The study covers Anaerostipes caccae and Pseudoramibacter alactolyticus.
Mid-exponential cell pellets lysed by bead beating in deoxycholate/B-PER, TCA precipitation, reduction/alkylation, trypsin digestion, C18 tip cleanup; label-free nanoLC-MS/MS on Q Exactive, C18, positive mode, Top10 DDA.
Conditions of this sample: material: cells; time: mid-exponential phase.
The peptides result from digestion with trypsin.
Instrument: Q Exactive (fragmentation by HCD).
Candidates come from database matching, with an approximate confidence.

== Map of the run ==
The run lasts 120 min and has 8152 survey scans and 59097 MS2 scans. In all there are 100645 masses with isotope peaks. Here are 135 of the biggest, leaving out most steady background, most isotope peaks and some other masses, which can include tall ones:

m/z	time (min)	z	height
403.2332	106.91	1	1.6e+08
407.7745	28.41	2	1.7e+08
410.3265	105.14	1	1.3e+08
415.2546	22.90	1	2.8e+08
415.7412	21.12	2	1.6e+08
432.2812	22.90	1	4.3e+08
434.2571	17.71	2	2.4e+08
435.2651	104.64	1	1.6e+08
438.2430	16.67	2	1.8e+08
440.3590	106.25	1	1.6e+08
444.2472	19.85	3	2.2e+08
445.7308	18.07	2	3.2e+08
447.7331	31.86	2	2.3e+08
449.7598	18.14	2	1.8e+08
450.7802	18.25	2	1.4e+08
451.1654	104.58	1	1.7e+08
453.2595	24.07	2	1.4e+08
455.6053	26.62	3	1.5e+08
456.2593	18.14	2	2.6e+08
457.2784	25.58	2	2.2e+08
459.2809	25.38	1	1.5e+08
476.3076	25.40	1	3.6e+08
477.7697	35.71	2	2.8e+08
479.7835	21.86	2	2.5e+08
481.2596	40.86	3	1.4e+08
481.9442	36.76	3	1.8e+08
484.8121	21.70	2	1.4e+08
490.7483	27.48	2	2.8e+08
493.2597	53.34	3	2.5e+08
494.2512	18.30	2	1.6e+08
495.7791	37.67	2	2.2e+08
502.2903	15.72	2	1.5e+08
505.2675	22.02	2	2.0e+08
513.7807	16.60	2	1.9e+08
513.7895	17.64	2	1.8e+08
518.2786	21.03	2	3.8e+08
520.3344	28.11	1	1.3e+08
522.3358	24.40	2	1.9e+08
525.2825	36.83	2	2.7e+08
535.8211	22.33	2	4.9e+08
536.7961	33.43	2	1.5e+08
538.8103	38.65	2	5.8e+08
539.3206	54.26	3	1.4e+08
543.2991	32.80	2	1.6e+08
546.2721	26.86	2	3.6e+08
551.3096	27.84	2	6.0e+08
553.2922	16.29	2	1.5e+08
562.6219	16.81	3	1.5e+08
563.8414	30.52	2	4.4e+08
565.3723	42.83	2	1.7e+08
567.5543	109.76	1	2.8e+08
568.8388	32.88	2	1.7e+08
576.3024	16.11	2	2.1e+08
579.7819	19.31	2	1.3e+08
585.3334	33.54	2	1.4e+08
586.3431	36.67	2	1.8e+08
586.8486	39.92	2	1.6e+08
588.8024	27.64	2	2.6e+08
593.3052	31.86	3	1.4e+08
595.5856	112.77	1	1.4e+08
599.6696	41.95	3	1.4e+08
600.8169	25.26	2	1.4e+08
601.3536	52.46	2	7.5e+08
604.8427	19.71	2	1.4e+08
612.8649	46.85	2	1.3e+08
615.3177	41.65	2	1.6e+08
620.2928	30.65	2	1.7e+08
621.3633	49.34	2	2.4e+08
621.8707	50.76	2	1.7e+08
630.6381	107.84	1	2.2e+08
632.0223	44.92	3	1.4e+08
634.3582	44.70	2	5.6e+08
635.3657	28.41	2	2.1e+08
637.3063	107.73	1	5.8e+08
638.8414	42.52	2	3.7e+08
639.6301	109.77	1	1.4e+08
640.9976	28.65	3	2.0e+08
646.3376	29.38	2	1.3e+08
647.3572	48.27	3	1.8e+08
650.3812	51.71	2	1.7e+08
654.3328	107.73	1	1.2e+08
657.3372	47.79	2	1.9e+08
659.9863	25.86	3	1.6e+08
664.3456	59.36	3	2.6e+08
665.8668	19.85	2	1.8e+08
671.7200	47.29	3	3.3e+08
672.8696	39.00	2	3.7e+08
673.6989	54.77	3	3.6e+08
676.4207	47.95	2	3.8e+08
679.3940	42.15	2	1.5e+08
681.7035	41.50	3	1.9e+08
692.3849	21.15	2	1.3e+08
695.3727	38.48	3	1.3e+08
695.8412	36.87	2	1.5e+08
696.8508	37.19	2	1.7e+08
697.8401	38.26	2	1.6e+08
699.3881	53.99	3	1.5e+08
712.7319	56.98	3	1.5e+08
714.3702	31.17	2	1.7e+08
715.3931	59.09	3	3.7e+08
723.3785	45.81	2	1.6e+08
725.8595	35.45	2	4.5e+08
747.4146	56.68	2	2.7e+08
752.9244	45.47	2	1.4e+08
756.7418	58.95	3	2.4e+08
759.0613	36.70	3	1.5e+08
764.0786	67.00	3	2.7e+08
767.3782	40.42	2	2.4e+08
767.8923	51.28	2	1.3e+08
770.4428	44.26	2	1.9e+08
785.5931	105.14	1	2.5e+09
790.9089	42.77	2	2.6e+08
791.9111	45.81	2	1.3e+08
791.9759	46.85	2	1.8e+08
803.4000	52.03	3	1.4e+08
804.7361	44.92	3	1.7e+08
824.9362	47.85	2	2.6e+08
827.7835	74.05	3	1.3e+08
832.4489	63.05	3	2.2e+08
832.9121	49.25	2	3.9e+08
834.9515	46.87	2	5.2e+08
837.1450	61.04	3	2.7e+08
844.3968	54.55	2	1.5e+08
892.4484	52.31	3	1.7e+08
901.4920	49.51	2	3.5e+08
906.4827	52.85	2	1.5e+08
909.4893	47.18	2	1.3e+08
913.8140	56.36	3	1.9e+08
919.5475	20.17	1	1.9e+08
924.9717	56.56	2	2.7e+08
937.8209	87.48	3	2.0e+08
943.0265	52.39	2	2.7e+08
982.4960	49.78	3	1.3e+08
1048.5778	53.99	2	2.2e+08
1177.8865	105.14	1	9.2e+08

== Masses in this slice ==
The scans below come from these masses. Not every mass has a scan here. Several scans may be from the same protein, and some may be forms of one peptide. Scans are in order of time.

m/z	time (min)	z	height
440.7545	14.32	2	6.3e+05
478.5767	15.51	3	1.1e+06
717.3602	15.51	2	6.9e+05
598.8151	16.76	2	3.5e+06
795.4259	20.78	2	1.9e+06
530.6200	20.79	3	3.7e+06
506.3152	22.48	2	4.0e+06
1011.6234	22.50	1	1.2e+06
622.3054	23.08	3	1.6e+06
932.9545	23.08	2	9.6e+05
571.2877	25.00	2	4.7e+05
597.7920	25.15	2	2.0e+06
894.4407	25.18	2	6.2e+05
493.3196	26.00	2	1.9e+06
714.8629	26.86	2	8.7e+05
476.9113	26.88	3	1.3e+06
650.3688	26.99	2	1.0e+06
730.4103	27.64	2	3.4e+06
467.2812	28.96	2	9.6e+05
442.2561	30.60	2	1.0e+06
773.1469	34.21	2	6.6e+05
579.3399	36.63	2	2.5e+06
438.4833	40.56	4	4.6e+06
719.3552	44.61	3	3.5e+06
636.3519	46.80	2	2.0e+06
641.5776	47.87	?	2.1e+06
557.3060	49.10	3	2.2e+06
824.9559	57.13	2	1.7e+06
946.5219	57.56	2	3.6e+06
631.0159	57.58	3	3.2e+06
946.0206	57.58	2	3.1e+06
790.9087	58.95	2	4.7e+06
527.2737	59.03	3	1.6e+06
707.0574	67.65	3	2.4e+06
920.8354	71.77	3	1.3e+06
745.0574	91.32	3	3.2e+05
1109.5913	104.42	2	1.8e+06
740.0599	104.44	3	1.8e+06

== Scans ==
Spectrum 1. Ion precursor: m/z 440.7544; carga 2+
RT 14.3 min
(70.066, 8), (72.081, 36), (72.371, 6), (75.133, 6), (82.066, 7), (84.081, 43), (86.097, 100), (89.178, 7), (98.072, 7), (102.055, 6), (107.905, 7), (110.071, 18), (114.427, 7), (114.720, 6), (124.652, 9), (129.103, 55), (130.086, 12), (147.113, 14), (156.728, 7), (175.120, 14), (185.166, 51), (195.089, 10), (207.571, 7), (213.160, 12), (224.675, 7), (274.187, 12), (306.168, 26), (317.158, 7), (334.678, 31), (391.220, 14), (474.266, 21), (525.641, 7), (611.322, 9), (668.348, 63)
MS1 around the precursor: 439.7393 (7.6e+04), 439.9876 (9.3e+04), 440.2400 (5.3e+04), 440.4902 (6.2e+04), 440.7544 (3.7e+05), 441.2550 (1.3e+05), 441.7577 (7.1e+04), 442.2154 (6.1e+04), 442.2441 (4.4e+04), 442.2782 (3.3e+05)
Call: VIGHAEVR
Certainty: 99%
From: Translation initiation factor IF-2 (infB, B0MD24, Anaerostipes caccae)
Assigned peaks: 175.120 y1, 274.187 y2, 474.266 y4, 611.322 y5, 306.168 y5 2+, 668.348 y6, 334.678 y6 2+, 391.220 y7 2+, 213.160 b2, 185.166 a2, 195.089 int(GH), 72.081 V immonium, 86.097 L/I immonium, 102.055 E immonium, 110.071 H immonium

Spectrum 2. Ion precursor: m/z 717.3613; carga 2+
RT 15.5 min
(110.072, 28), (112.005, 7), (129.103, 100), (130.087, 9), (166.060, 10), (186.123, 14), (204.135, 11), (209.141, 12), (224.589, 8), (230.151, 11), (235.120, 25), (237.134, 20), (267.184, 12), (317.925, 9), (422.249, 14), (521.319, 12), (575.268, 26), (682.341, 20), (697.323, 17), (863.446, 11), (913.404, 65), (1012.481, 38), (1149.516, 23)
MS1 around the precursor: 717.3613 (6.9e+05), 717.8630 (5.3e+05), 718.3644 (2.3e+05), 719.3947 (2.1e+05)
Call: GKVHVTDYSNASR
Certainty: 90%
From: Glycerol kinase (glpK, B0MEE8, Anaerostipes caccae)
Assigned peaks: 697.323 y6, 913.404 y8, 1012.481 y9, 1149.516 y10, 575.268 y10 2+, 186.123 b2, 422.249 b4, 521.319 b5, 267.184 b3-H2O, 209.141 int(VH-CO), 237.134 int(VH), 110.072 H immonium

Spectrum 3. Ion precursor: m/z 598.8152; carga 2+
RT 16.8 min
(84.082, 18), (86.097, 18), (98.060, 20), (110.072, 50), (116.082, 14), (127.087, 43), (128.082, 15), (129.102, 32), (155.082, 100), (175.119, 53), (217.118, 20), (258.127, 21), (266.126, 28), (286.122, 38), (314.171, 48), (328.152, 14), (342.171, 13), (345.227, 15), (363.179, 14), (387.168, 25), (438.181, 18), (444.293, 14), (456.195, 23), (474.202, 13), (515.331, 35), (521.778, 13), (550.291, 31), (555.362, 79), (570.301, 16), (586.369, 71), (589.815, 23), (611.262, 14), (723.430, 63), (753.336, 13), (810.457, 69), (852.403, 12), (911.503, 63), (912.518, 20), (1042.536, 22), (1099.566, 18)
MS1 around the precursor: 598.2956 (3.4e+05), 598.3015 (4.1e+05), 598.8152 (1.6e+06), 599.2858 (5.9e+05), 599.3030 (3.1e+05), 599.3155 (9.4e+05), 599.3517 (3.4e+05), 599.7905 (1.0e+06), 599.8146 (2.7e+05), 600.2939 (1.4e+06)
Call: not identified

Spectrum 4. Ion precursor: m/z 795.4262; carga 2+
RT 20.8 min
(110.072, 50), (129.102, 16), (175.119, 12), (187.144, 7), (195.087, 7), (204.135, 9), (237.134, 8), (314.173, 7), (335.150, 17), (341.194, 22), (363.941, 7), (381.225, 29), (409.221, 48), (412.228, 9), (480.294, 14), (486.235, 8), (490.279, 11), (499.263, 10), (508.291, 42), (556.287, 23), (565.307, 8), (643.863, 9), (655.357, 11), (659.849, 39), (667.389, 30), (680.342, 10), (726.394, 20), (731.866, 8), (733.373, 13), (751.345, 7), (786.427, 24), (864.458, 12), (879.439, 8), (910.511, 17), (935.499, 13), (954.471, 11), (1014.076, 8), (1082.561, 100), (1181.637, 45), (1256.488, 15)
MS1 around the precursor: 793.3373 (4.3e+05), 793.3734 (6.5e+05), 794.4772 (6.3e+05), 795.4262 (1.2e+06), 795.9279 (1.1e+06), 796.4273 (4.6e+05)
Call: GTLHVGDAIAVGSAHGK
Certainty: 99%
From: Translation initiation factor IF-2 (infB, B0MD24, Anaerostipes caccae)
Assigned peaks: 204.135 y2, 341.194 y3, 412.228 y4, 499.263 y5, 556.287 y6, 655.357 y7, 726.394 y8, 910.511 y10, 1082.561 y12, 1181.637 y13, 659.849 y14 2+, 409.221 b4, 508.291 b5, 565.307 b6, 680.342 b7, 864.458 b9, 935.499 b10, 129.102 y1-H2O, 490.279 b5-H2O, 733.373 b8-H2O, 381.225 a4, 480.294 a5, 786.427 prec-H2O 2+, 195.087 int(HG), 237.134 int(HV), 110.072 H immonium

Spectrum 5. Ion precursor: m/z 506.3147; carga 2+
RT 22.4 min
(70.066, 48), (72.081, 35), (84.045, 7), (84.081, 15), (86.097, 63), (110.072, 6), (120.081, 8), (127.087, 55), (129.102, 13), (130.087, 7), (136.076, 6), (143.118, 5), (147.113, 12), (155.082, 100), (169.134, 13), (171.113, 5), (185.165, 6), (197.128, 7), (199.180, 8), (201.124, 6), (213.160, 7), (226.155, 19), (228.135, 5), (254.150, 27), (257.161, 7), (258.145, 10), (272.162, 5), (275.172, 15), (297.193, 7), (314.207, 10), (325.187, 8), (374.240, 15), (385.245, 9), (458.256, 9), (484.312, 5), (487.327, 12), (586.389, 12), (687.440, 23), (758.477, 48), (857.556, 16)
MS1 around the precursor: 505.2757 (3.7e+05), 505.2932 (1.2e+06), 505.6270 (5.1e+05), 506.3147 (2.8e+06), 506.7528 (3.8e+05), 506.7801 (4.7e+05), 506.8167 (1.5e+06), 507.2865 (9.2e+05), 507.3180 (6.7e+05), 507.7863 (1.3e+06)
Call: GPVATVLVQK
Certainty: 99%
From: Translation initiation factor IF-2 (infB, B0MD24, Anaerostipes caccae)
Assigned peaks: 147.113 y1, 275.172 y2, 374.240 y3, 487.327 y4, 586.389 y5, 687.440 y6, 758.477 y7, 155.082 b2, 254.150 b3, 325.187 b4, 129.102 y1-H2O, 130.087 y1-NH3, 257.161 y2-H2O, 258.145 y2-NH3, 127.087 a2, 226.155 a3, 297.193 a4, 143.118 int(VA-CO), 169.134 int(PV-CO), 171.113 int(VA), 185.165 int(VL-CO), 197.128 int(PV), 201.124 int(TV), 213.160 int(VL), 228.135 int(VQ), 272.162 int(VAT), 314.207 int(TVL), 385.245 int(ATVL), 70.066 P immonium, 72.081 V immonium, 84.045 Q-NH3 immonium, 84.081 K-NH3 immonium, 86.097 L/I immonium

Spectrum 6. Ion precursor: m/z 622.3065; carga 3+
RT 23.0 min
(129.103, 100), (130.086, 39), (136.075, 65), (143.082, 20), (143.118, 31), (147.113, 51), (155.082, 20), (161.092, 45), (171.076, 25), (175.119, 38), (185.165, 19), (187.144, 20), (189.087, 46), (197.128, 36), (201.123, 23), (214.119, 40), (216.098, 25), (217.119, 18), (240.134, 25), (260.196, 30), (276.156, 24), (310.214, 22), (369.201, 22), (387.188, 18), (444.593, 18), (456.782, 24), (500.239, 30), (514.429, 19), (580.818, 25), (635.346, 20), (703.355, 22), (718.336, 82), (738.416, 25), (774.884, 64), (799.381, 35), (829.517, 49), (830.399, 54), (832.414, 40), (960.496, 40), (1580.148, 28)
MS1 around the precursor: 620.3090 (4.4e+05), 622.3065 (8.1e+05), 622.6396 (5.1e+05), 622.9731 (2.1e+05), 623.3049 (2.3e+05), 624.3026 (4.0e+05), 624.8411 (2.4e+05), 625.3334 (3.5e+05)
Call: TSQLC[Carbamidomethyl]DSLKEQGLEEK
Certainty: 99%
From: Glycerol kinase (glpK, B0MEE8, Anaerostipes caccae)
Assigned peaks: 147.113 y1, 276.156 y2, 703.355 y6, 832.414 y7, 960.496 y8, 580.818 y10 2+, 718.336 y12 2+, 774.884 y13 2+, 189.087 b2, 129.103 y1-H2O, 130.086 y1-NH3, 387.188 y3-H2O, 830.399 y14-NH3 2+, 171.076 b2-H2O, 161.092 a2, 201.123 int(SL), 216.098 int(SQ)

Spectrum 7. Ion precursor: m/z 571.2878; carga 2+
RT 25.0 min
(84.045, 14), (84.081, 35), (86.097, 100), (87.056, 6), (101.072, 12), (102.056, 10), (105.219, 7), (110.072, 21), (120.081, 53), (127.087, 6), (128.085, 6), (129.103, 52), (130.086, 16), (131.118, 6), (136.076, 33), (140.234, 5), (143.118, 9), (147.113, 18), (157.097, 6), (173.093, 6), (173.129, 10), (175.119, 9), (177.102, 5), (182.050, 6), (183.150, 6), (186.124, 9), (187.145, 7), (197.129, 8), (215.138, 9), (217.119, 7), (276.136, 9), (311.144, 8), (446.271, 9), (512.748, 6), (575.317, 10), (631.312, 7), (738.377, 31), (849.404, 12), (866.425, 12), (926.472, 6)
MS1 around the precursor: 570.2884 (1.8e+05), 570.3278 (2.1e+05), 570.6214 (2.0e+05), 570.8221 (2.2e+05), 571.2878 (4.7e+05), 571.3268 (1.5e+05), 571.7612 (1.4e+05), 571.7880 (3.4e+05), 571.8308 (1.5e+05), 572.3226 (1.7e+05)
Call: AGFQYEGTLR
Certainty: 99%
From: Acetyltransferase, GNAT family (ANACAC_01660, B0MDL7, Anaerostipes caccae)
Assigned peaks: 175.119 y1, 446.271 y4, 575.317 y5, 738.377 y6, 866.425 y7, 276.136 b3, 849.404 y7-NH3, 101.072 a2, 187.145 int(TL-CO), 197.129 int(TL-H2O), 215.138 int(TL), 84.045 E-H2O immonium, 86.097 L/I immonium, 102.056 E immonium, 120.081 F immonium, 136.076 Y immonium

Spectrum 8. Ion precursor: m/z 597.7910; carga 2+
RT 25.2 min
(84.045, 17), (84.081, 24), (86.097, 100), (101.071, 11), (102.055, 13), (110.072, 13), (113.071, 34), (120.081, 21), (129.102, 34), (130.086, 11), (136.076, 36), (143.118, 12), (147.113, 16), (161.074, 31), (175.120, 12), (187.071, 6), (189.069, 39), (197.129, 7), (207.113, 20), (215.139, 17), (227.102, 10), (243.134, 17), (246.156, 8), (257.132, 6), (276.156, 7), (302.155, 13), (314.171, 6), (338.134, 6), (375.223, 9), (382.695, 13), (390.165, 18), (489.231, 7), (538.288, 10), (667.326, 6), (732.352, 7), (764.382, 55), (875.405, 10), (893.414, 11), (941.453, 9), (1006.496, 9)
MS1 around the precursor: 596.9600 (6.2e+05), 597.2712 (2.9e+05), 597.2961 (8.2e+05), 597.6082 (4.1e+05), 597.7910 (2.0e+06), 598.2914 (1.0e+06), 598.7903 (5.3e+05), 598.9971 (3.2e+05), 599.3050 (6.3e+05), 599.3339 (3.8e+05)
Call: GMLEPEYVEK
Certainty: 99%
From: Translation initiation factor IF-2 (infB, B0MD24, Anaerostipes caccae)
Assigned peaks: 147.113 y1, 276.156 y2, 375.223 y3, 538.288 y4, 667.326 y5, 764.382 y6, 382.695 y6 2+, 189.069 b2, 302.155 b3, 129.102 y1-H2O, 130.086 y1-NH3, 875.405 y7-H2O, 161.074 a2, 215.139 int(LE-CO), 227.102 int(EP), 243.134 int(LE), 390.165 int(PEY), 489.231 int(PEYV), 84.045 E-H2O immonium, 84.081 K-NH3 immonium, 86.097 L/I immonium, 102.055 E immonium, 136.076 Y immonium

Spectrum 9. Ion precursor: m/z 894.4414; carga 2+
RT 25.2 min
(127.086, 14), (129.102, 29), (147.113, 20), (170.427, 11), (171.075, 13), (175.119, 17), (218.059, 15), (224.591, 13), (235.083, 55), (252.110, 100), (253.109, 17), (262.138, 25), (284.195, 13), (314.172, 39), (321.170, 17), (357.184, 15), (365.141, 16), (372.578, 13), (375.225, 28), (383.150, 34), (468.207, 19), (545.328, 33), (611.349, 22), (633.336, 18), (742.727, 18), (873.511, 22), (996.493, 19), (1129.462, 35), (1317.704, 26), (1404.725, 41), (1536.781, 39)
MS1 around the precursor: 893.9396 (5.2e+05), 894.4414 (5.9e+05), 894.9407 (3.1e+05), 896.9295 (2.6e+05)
Call: NHMSTVEDSQIAVIDK picked at isotope +1
Certainty: 99%
From: Translation initiation factor IF-2 (infB, B0MD24, Anaerostipes caccae)
Assigned peaks: 147.113 y1, 262.138 y2, 375.225 y3, 545.328 y5, 873.511 y8, 1317.704 y12, 1404.725 y13, 252.110 b2, 383.150 b3, 1129.462 b10, 129.102 y1-H2O, 235.083 b2-NH3, 365.141 b3-H2O

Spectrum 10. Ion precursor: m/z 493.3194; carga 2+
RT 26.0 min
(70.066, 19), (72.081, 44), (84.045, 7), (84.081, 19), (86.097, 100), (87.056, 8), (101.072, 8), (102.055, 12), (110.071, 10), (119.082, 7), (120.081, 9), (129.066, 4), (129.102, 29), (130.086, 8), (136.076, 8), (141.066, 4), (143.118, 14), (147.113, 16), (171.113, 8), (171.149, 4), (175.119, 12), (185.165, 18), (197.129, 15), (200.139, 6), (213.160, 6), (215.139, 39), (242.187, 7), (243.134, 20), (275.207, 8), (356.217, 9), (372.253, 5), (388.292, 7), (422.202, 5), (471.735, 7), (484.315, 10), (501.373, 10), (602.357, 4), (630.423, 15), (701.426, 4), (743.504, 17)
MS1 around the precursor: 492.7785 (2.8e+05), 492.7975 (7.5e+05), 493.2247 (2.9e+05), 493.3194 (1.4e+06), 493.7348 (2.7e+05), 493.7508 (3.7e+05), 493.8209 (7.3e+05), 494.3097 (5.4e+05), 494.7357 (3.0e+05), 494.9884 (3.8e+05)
Call: EIIEILKK
Certainty: 99%
From: Translation initiation factor IF-2 (infB, B0MD24, Anaerostipes caccae)
Assigned peaks: 147.113 y1, 275.207 y2, 388.292 y3, 501.373 y4, 630.423 y5, 743.504 y6, 372.253 y6 2+, 243.134 b2, 356.217 b3, 129.102 y1-H2O, 130.086 y1-NH3, 102.055 a1, 215.139 a2, 484.315 prec-H2O 2+, 242.187 int(LK), 84.045 E-H2O immonium, 84.081 K-NH3 immonium, 86.097 L/I immonium

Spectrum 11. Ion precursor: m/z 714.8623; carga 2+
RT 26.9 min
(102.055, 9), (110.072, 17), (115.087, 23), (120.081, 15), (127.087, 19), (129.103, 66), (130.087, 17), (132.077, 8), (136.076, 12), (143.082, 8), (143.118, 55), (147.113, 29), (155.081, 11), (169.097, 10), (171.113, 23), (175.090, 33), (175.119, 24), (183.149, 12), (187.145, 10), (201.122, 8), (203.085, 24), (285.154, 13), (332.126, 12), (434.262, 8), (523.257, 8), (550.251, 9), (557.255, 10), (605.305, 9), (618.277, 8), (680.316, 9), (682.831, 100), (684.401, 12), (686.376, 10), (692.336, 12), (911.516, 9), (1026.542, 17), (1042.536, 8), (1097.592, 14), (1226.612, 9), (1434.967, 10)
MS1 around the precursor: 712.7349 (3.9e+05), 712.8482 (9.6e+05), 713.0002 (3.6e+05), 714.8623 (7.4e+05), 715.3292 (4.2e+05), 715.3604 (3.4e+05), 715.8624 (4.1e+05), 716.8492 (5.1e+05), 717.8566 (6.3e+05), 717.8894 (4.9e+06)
Call: AMEADGGIHLSSLK
Certainty: 99%
From: Glycerol kinase (glpK, B0MEE8, Anaerostipes caccae)
Assigned peaks: 147.113 y1, 434.262 y4, 684.401 y6, 911.516 y9, 1026.542 y10, 1097.592 y11, 203.085 b2, 332.126 b3, 129.103 y1-H2O, 130.087 y1-NH3, 605.305 y12-NH3 2+, 175.090 a2, 102.055 E immonium, 110.072 H immonium

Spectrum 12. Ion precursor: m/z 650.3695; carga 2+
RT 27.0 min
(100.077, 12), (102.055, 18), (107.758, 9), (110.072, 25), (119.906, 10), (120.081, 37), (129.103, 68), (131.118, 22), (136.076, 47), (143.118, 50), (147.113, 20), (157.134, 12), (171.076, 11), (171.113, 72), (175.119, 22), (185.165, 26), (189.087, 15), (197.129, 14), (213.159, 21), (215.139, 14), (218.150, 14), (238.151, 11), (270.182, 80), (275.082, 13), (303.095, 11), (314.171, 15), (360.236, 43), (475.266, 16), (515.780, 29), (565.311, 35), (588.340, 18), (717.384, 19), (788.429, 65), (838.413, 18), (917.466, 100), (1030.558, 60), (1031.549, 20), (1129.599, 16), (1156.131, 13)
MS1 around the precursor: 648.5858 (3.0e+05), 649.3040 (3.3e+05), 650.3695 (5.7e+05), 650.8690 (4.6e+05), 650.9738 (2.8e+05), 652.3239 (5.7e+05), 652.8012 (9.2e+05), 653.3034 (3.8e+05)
Call: GIVIEAELDKGR
Certainty: 99%
From: Translation initiation factor IF-2 (infB, B0MD24, Anaerostipes caccae)
Assigned peaks: 175.119 y1, 360.236 y3, 475.266 y4, 588.340 y5, 717.384 y6, 788.429 y7, 917.466 y8, 1030.558 y9, 515.780 y9 2+, 1129.599 y10, 565.311 y10 2+, 171.113 b2, 270.182 b3, 143.118 a2, 185.165 int(IV-CO), 213.159 int(IV), 314.171 int(IEA), 102.055 E immonium

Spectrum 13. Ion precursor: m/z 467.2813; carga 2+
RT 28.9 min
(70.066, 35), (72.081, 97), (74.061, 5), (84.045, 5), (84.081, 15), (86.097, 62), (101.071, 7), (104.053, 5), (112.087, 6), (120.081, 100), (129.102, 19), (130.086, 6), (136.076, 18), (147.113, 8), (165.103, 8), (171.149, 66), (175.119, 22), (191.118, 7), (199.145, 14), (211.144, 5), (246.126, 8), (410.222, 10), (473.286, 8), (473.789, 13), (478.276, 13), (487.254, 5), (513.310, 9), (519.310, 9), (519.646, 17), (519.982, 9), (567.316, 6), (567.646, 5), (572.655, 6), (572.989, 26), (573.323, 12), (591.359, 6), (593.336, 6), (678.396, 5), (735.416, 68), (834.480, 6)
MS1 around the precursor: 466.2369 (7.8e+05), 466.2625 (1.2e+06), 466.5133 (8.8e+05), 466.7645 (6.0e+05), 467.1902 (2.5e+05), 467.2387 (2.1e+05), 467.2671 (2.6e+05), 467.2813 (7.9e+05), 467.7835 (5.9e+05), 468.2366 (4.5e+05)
Call: VVGSIGVFR
Certainty: 99%
From: Acetyltransferase, GNAT family (ANACAC_01660, B0MDL7, Anaerostipes caccae)
Assigned peaks: 175.119 y1, 478.276 y4, 591.359 y5, 678.396 y6, 735.416 y7, 834.480 y8, 199.145 b2, 513.310 b6, 171.149 a2, 72.081 V immonium, 86.097 L/I immonium, 112.087 R-NH3 immonium, 120.081 F immonium

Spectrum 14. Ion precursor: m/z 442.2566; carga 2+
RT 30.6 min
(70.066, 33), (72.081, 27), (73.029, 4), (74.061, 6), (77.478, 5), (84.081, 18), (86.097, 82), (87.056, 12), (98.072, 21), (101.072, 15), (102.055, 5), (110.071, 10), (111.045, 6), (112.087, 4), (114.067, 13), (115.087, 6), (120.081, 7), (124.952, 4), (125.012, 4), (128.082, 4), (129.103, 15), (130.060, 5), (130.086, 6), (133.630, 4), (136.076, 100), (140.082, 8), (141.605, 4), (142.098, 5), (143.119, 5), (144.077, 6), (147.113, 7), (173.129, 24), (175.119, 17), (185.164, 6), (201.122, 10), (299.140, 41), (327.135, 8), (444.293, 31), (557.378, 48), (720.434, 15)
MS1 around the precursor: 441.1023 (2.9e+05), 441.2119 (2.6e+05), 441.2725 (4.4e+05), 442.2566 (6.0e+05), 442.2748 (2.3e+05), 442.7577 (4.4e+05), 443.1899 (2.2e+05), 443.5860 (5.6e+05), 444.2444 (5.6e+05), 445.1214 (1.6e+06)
Call: YYIGLVR
Certainty: 95%
From: Peptidase C39-like domain-containing protein (ANACAC_02450, B0MFB5, Anaerostipes caccae)
Assigned peaks: 175.119 y1, 444.293 y4, 557.378 y5, 327.135 b2, 299.140 a2, 72.081 V immonium, 86.097 L/I immonium, 112.087 R-NH3 immonium, 136.076 Y immonium

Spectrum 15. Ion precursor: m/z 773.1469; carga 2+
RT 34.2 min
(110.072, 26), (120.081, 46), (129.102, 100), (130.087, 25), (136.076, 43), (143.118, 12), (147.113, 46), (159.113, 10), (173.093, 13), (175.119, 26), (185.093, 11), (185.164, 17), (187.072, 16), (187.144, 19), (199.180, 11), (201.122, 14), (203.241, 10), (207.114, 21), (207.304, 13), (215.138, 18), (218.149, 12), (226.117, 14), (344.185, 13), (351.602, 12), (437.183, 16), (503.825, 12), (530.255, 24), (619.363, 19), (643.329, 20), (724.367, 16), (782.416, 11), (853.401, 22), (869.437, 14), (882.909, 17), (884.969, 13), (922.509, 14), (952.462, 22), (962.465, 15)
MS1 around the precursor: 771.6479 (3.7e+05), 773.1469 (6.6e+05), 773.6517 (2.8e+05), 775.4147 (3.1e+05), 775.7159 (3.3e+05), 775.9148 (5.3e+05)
Call: no peptide assigned

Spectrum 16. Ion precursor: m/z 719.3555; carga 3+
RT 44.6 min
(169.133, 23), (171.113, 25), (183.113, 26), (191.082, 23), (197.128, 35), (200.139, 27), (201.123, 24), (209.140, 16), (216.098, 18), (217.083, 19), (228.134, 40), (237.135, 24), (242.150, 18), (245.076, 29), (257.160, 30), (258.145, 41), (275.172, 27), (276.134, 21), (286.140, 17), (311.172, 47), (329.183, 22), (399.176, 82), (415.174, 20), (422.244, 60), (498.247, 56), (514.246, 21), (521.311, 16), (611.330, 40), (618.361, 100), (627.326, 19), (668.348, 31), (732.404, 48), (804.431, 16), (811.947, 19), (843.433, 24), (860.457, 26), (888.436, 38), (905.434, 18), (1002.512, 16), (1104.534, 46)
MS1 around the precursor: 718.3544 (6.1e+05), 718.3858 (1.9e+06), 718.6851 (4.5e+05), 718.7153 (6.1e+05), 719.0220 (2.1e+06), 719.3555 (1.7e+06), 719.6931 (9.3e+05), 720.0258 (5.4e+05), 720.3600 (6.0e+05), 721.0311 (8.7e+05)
Call: unassigned

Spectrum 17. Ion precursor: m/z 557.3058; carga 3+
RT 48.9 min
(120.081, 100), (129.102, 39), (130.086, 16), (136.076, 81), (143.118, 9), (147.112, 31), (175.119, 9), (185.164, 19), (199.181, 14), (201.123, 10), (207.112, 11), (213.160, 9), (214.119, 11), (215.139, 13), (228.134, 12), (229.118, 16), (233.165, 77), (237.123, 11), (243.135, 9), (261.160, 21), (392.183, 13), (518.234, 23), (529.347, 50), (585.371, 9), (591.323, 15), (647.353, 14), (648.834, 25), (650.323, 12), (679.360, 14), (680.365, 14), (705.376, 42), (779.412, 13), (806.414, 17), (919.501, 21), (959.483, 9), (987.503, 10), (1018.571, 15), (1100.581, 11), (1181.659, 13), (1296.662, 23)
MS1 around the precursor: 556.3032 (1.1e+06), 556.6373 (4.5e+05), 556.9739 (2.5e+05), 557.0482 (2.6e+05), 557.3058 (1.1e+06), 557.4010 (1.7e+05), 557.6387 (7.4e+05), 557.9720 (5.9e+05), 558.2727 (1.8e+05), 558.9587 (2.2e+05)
Call: LFIDYVLRPENYK
Certainty: 99%
From: ABC transporter, solute-binding protein (ANACAC_00557, B0MAI2, Anaerostipes caccae)
Assigned peaks: 147.112 y1, 806.414 y6, 919.501 y7, 1018.571 y8, 591.323 y9 2+, 1296.662 y10, 648.834 y10 2+, 705.376 y11 2+, 261.160 b2, 129.102 y1-H2O, 130.086 y1-NH3, 233.165 a2, 185.164 int(VL-CO), 201.123 int(ID-CO), 213.160 int(VL), 229.118 int(ID), 392.183 int(IDY), 120.081 F immonium, 136.076 Y immonium

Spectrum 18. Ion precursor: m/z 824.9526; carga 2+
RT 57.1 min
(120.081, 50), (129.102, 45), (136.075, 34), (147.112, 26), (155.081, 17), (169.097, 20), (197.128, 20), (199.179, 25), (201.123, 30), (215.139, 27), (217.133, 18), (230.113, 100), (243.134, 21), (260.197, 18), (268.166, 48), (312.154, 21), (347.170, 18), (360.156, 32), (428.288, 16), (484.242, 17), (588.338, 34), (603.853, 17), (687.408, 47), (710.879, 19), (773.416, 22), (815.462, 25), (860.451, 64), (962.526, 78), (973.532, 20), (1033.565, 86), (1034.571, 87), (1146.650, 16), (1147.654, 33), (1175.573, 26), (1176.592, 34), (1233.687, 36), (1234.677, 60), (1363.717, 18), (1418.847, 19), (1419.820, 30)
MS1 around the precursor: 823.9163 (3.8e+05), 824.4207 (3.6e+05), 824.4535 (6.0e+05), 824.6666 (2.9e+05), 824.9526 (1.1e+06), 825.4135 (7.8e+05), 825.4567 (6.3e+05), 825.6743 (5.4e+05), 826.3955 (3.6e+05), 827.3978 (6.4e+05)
Call: ATLESIAFQVNDVLK picked at isotope +1
Certainty: 99%
From: Glycerol kinase (glpK, B0MEE8, Anaerostipes caccae)
Assigned peaks: 147.112 y1, 260.197 y2, 588.338 y5, 687.408 y6, 815.462 y7, 962.526 y8, 1033.565 y9, 1146.650 y10, 1233.687 y11, 129.102 y1-H2O, 155.081 b2-H2O, 268.166 b3-H2O, 484.242 b5-H2O, 347.170 int(AFQ), 120.081 F immonium, 1034.571 y9 M+1, 1147.654 y10 M+1

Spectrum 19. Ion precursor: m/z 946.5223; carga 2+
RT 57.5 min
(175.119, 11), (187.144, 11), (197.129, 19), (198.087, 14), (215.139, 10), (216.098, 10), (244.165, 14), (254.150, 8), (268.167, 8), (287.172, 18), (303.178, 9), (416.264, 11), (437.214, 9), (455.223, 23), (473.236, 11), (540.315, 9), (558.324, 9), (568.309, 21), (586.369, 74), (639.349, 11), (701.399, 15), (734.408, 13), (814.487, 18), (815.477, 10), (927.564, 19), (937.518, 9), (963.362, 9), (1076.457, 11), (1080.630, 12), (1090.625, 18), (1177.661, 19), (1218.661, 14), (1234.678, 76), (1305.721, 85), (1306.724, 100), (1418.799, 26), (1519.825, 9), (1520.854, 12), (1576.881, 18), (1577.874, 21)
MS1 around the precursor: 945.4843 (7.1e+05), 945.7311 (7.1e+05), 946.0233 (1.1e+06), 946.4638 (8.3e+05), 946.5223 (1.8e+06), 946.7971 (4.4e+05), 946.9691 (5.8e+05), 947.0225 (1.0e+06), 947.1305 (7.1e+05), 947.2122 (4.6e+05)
Call: ASGVGTIAGSYILDGIIQR picked at isotope +1
Certainty: 99%
From: Translation initiation factor IF-2 (infB, B0MD24, Anaerostipes caccae)
Assigned peaks: 175.119 y1, 303.178 y2, 416.264 y3, 586.369 y5, 701.399 y6, 814.487 y7, 927.564 y8, 1090.625 y9, 1177.661 y10, 1234.678 y11, 1305.721 y12, 1418.799 y13, 1519.825 y14, 1576.881 y15, 216.098 b3, 473.236 b6, 198.087 b3-H2O, 455.223 b6-H2O, 568.309 b7-H2O, 639.349 b8-H2O, 937.518 prec-NH3 2+, 187.144 int(TI-CO), 197.129 int(TI-H2O), 215.139 int(TI), 1306.724 y12 M+1, 1577.874 y15 M+1

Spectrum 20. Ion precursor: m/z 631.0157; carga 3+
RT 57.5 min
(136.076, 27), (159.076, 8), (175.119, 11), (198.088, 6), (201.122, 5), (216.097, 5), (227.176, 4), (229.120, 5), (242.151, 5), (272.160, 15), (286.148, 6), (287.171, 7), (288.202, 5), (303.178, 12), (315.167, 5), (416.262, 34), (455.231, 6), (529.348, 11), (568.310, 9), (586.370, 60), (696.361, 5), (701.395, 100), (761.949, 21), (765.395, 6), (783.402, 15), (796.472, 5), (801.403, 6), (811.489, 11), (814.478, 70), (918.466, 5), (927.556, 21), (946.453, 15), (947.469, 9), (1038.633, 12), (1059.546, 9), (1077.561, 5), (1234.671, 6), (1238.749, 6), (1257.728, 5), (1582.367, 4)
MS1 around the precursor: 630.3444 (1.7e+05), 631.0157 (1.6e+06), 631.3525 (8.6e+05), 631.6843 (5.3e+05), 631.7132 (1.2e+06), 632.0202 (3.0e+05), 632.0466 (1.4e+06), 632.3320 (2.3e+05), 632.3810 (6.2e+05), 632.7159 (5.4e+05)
Call: ASGVGTIAGSYILDGIIQR
Certainty: 99%
From: Translation initiation factor IF-2 (infB, B0MD24, Anaerostipes caccae)
Assigned peaks: 175.119 y1, 303.178 y2, 416.262 y3, 529.348 y4, 586.370 y5, 701.395 y6, 814.478 y7, 927.556 y8, 1234.671 y11, 159.076 b2, 216.097 b3, 315.167 b4, 801.403 b10, 1077.561 b12, 286.148 y2-NH3, 796.472 y7-H2O, 198.088 b3-H2O, 455.231 b6-H2O, 568.310 b7-H2O, 696.361 b9-H2O, 783.402 b10-H2O, 946.453 b11-H2O, 1059.546 b12-H2O, 287.171 a4, 201.122 int(LD-CO), 227.176 int(IL), 229.120 int(LD), 242.151 int(IQ), 272.160 int(GTI), 136.076 Y immonium

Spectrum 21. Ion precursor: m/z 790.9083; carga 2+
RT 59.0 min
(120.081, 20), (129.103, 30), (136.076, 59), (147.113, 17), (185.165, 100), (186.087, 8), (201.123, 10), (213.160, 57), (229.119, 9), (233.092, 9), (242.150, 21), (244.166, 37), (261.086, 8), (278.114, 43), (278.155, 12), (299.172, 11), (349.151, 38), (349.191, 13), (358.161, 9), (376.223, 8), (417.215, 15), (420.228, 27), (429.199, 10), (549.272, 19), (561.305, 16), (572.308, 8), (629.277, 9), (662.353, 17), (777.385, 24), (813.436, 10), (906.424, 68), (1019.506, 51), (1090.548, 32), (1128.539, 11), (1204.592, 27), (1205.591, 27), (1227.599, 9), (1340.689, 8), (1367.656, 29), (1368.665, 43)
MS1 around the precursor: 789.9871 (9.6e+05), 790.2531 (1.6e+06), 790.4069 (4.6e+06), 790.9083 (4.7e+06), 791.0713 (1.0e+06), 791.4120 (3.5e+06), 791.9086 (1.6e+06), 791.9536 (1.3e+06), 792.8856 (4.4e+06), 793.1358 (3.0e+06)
Call: VIYNAIEDIEAAMK picked at isotope +1
Certainty: 99%
From: Translation initiation factor IF-2 (infB, B0MD24, Anaerostipes caccae)
Assigned peaks: 147.113 y1, 278.155 y2, 349.191 y3, 420.228 y4, 549.272 y5, 662.353 y6, 777.385 y7, 906.424 y8, 1019.506 y9, 1090.548 y10, 1204.592 y11, 1367.656 y12, 213.160 b2, 376.223 b3, 561.305 b5, 129.103 y1-H2O, 185.165 a2, 186.087 int(NA), 201.123 int(DI-CO), 229.119 int(DI), 278.114 int(YN), 299.172 int(NAI), 349.151 int(YNA), 358.161 int(IED), 429.199 int(AIED), 136.076 Y immonium, 1205.591 y11 M+1, 1368.665 y12 M+1

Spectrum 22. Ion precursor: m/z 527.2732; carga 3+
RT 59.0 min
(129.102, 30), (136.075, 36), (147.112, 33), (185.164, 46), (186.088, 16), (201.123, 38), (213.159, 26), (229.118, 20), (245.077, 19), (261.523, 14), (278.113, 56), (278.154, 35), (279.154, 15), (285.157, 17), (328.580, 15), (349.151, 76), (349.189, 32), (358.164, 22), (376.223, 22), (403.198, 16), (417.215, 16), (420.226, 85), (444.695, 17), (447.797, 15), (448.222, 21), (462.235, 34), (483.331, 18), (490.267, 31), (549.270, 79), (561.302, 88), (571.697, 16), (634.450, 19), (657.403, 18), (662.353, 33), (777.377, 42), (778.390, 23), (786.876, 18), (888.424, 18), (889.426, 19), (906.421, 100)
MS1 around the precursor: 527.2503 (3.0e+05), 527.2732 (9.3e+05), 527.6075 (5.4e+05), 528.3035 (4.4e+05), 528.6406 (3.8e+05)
Call: VIYNAIEDIEAAMK
Certainty: 99%
From: Translation initiation factor IF-2 (infB, B0MD24, Anaerostipes caccae)
Assigned peaks: 147.112 y1, 278.154 y2, 349.189 y3, 420.226 y4, 549.270 y5, 662.353 y6, 777.377 y7, 906.421 y8, 213.159 b2, 376.223 b3, 490.267 b4, 561.302 b5, 129.102 y1-H2O, 403.198 y4-NH3, 185.164 a2, 186.088 int(NA), 201.123 int(DI-CO), 229.118 int(DI), 245.077 int(ED), 278.113 int(YN), 349.151 int(YNA), 462.235 int(IYNA), 136.075 Y immonium

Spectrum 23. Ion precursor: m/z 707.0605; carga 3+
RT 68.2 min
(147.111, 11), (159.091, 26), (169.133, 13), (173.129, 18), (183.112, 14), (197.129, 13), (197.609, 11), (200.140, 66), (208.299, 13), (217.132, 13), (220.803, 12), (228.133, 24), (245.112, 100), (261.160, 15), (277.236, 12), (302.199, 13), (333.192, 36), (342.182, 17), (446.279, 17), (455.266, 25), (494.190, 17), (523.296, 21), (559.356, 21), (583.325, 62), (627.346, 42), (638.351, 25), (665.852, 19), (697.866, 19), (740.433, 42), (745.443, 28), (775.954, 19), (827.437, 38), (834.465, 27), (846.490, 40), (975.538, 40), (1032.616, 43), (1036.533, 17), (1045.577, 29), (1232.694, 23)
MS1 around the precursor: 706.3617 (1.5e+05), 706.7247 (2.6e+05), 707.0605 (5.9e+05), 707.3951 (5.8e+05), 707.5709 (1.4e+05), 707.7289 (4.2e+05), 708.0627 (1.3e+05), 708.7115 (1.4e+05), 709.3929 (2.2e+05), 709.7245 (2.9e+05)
Call: AQKGEILFGTVETWLIWK
Certainty: 99%
From: Glycerol kinase (glpK, B0MEE8, Anaerostipes caccae)
Assigned peaks: 147.111 y1, 333.192 y2, 446.279 y3, 559.356 y4, 745.443 y5, 846.490 y6, 975.538 y7, 627.346 b6, 740.433 b7, 1045.577 b10, 523.296 b10 2+, 159.091 W immonium

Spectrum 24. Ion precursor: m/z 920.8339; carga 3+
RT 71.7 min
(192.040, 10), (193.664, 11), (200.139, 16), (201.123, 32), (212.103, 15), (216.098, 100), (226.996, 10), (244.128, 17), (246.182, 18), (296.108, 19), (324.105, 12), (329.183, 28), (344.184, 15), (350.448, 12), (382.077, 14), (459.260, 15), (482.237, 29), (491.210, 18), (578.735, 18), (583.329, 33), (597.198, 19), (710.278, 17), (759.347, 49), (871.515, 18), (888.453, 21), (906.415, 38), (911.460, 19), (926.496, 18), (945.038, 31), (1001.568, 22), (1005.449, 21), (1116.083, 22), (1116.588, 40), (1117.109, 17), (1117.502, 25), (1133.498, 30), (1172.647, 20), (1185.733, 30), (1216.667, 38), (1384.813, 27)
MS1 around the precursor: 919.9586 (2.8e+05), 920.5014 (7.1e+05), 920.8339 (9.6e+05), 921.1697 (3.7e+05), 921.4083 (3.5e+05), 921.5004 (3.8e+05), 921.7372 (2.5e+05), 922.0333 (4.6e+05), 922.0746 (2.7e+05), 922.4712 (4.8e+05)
Call: SQLSLDDLFDQ[Deamidated]IQAGSVKDLNIIVK
Certainty: 65%
Alternative assignments: SQLSLDDLFDQIQAGSVKDLNIIVK picked at isotope +1, probability 10%; SQLSLDDLFDQIQ[Deamidated]AGSVKDLNIIVK, probability 5%
From: Translation initiation factor IF-2 (infB, B0MD24, Anaerostipes caccae), if the peptide is right
Assigned peaks (first sequence): 246.182 y2, 1185.733 y11, 1384.813 y13, 945.038 y17 2+, 1001.568 y18 2+, 1116.588 y20 2+, 1216.667 y22 2+, 216.098 b2, 329.183 b3, 759.347 b7, 1117.502 b10-NH3, 201.123 int(LS), 244.128 int(KD)

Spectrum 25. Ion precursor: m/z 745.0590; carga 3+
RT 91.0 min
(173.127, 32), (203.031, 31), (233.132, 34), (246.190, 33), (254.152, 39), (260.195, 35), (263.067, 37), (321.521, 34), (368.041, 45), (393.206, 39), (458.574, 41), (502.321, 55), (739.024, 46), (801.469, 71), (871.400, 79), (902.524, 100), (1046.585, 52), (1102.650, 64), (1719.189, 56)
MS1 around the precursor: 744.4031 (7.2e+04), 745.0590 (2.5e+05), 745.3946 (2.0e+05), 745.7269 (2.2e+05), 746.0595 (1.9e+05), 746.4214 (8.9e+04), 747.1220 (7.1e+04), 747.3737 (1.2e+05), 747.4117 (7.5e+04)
Call: EGIDDLLDM[Oxidation]ISLTAEVLELK
Certainty: 90%
From: Translation initiation factor IF-2 (infB, B0MD24, Anaerostipes caccae)
Assigned peaks: 260.195 y2, 502.321 y4, 801.469 y7, 902.524 y8, 871.400 b8, 263.067 int(DM[Oxidation])

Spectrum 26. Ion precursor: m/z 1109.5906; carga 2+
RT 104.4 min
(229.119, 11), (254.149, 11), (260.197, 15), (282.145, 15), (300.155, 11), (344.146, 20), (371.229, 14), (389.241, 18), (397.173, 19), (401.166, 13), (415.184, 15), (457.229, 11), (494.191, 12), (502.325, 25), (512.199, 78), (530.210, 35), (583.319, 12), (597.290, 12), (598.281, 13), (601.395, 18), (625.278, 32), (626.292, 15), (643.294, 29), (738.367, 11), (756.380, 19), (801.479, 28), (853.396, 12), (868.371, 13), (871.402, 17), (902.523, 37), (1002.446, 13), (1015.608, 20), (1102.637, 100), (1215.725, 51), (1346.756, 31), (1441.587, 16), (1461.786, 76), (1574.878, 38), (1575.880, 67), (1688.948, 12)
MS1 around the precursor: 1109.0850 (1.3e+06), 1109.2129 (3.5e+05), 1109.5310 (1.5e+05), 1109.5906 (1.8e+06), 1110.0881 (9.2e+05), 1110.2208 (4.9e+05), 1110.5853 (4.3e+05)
Call: EGIDDLLDMISLTAEVLELK picked at isotope +1
Certainty: 99%
From: Translation initiation factor IF-2 (infB, B0MD24, Anaerostipes caccae)
Assigned peaks: 260.197 y2, 389.241 y3, 502.325 y4, 601.395 y5, 801.479 y7, 902.523 y8, 1015.608 y9, 1102.637 y10, 1215.725 y11, 1346.756 y12, 1461.786 y13, 1574.878 y14, 300.155 b3, 415.184 b4, 530.210 b5, 643.294 b6, 756.380 b7, 871.402 b8, 1002.446 b9, 371.229 y3-H2O, 282.145 b3-H2O, 397.173 b4-H2O, 512.199 b5-H2O, 625.278 b6-H2O, 738.367 b7-H2O, 853.396 b8-H2O, 229.119 int(ID), 344.146 int(IDD), 401.166 int(GIDD), 457.229 int(IDDL), 1575.880 y14 M+1

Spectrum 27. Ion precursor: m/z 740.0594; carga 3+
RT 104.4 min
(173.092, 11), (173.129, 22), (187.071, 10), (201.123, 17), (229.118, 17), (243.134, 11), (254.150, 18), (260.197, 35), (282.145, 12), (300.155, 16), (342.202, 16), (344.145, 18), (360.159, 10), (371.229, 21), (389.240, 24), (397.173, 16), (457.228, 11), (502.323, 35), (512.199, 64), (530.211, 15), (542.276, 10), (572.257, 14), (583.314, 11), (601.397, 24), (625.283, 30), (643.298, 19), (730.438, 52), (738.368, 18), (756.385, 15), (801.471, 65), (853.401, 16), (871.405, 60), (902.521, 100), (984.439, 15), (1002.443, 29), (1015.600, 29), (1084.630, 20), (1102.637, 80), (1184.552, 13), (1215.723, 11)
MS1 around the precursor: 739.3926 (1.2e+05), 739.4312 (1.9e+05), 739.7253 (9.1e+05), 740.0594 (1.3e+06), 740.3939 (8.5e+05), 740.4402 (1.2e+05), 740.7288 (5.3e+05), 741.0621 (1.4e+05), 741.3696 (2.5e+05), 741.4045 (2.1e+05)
Call: EGIDDLLDMISLTAEVLELK picked at isotope +1
Certainty: 99%
From: Translation initiation factor IF-2 (infB, B0MD24, Anaerostipes caccae)
Assigned peaks: 260.197 y2, 389.240 y3, 502.323 y4, 601.397 y5, 730.438 y6, 801.471 y7, 902.521 y8, 1015.600 y9, 1102.637 y10, 1215.723 y11, 187.071 b2, 300.155 b3, 530.211 b5, 643.298 b6, 756.385 b7, 871.405 b8, 1002.443 b9, 371.229 y3-H2O, 1084.630 y10-H2O, 282.145 b3-H2O, 397.173 b4-H2O, 512.199 b5-H2O, 625.283 b6-H2O, 738.368 b7-H2O, 853.401 b8-H2O, 984.439 b9-H2O, 1184.552 b11-H2O, 173.092 int(TA), 173.129 int(IS-CO), 201.123 int(IS), 229.118 int(ID), 243.134 int(LE), 342.202 int(DLL), 344.145 int(IDD), 360.159 int(LDM), 457.228 int(IDDL)

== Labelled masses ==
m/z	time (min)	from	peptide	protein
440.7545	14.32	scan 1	VIGHAEVR	infB
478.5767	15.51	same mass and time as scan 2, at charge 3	GKVHVTDYSNASR	glpK
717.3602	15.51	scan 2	GKVHVTDYSNASR	glpK
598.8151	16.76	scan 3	unknown	-
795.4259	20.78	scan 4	GTLHVGDAIAVGSAHGK	infB
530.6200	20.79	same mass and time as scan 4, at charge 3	GTLHVGDAIAVGSAHGK	infB
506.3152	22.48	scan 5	GPVATVLVQK	infB
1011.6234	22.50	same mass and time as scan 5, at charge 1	GPVATVLVQK	infB
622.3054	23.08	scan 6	TSQLC[Carbamidomethyl]DSLKEQGLEEK	glpK
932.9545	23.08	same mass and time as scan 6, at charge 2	TSQLC[Carbamidomethyl]DSLKEQGLEEK	glpK
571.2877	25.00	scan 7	AGFQYEGTLR	Acetyltransferase, GNAT family (B0MDL7)
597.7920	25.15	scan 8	GMLEPEYVEK	infB
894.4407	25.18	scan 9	NHMSTVEDSQIAVIDK picked at isotope +1	infB
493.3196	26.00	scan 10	EIIEILKK	infB
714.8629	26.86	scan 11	AMEADGGIHLSSLK	glpK
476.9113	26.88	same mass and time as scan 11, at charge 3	AMEADGGIHLSSLK	glpK
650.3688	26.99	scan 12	GIVIEAELDKGR	infB
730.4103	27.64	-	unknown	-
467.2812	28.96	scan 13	VVGSIGVFR	Acetyltransferase, GNAT family (B0MDL7)
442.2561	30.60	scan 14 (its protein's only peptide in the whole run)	YYIGLVR	Peptidase C39-like domain-containing protein (B0MFB5) (rests on one peptide)
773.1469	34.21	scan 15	unknown	-
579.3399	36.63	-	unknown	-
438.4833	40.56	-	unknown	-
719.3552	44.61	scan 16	unknown	-
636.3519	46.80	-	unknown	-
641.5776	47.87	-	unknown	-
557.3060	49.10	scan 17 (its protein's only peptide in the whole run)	LFIDYVLRPENYK	ABC transporter, solute-binding protein (B0MAI2) (rests on one peptide)
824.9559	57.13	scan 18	ATLESIAFQVNDVLK picked at isotope +1	glpK
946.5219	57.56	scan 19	ASGVGTIAGSYILDGIIQR picked at isotope +1	infB
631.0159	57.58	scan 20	ASGVGTIAGSYILDGIIQR	infB
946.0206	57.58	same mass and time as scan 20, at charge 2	ASGVGTIAGSYILDGIIQR	infB
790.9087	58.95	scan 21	VIYNAIEDIEAAMK picked at isotope +1	infB
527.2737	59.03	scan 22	VIYNAIEDIEAAMK	infB
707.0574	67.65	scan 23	AQKGEILFGTVETWLIWK	glpK
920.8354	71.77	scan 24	SQLSLDDLFDQ[Deamidated]IQAGSVKDLNIIVK (uncertain)	infB, if the peptide is right
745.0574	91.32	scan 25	EGIDDLLDM[Oxidation]ISLTAEVLELK	infB
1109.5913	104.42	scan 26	EGIDDLLDMISLTAEVLELK picked at isotope +1	infB
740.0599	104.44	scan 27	EGIDDLLDMISLTAEVLELK picked at isotope +1	infB

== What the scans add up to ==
- Scans 1, 4, 5, 8, 9, 10, 12, 19, 20, 21, 22, 25, 26 and 27: 10 peptides of Translation initiation factor IF-2 (infB, B0MD24, Anaerostipes caccae). These scans cover residues 24-31, 38-53, 439-458, 467-505, 671-702 and 707-725 of its 788 residues. Scan 24 may belong here too.
- Scans 2, 6, 11, 18 and 23: 5 peptides of Glycerol kinase (glpK, B0MEE8, Anaerostipes caccae). These scans cover residues 107-122, 154-171, 175-187 and 377-405 of its 498 residues.
- Scans 7 and 13: 2 peptides of Acetyltransferase, GNAT family (ANACAC_01660, B0MDL7, Anaerostipes caccae). These scans cover residues 68-76 and 139-148 of its 171 residues.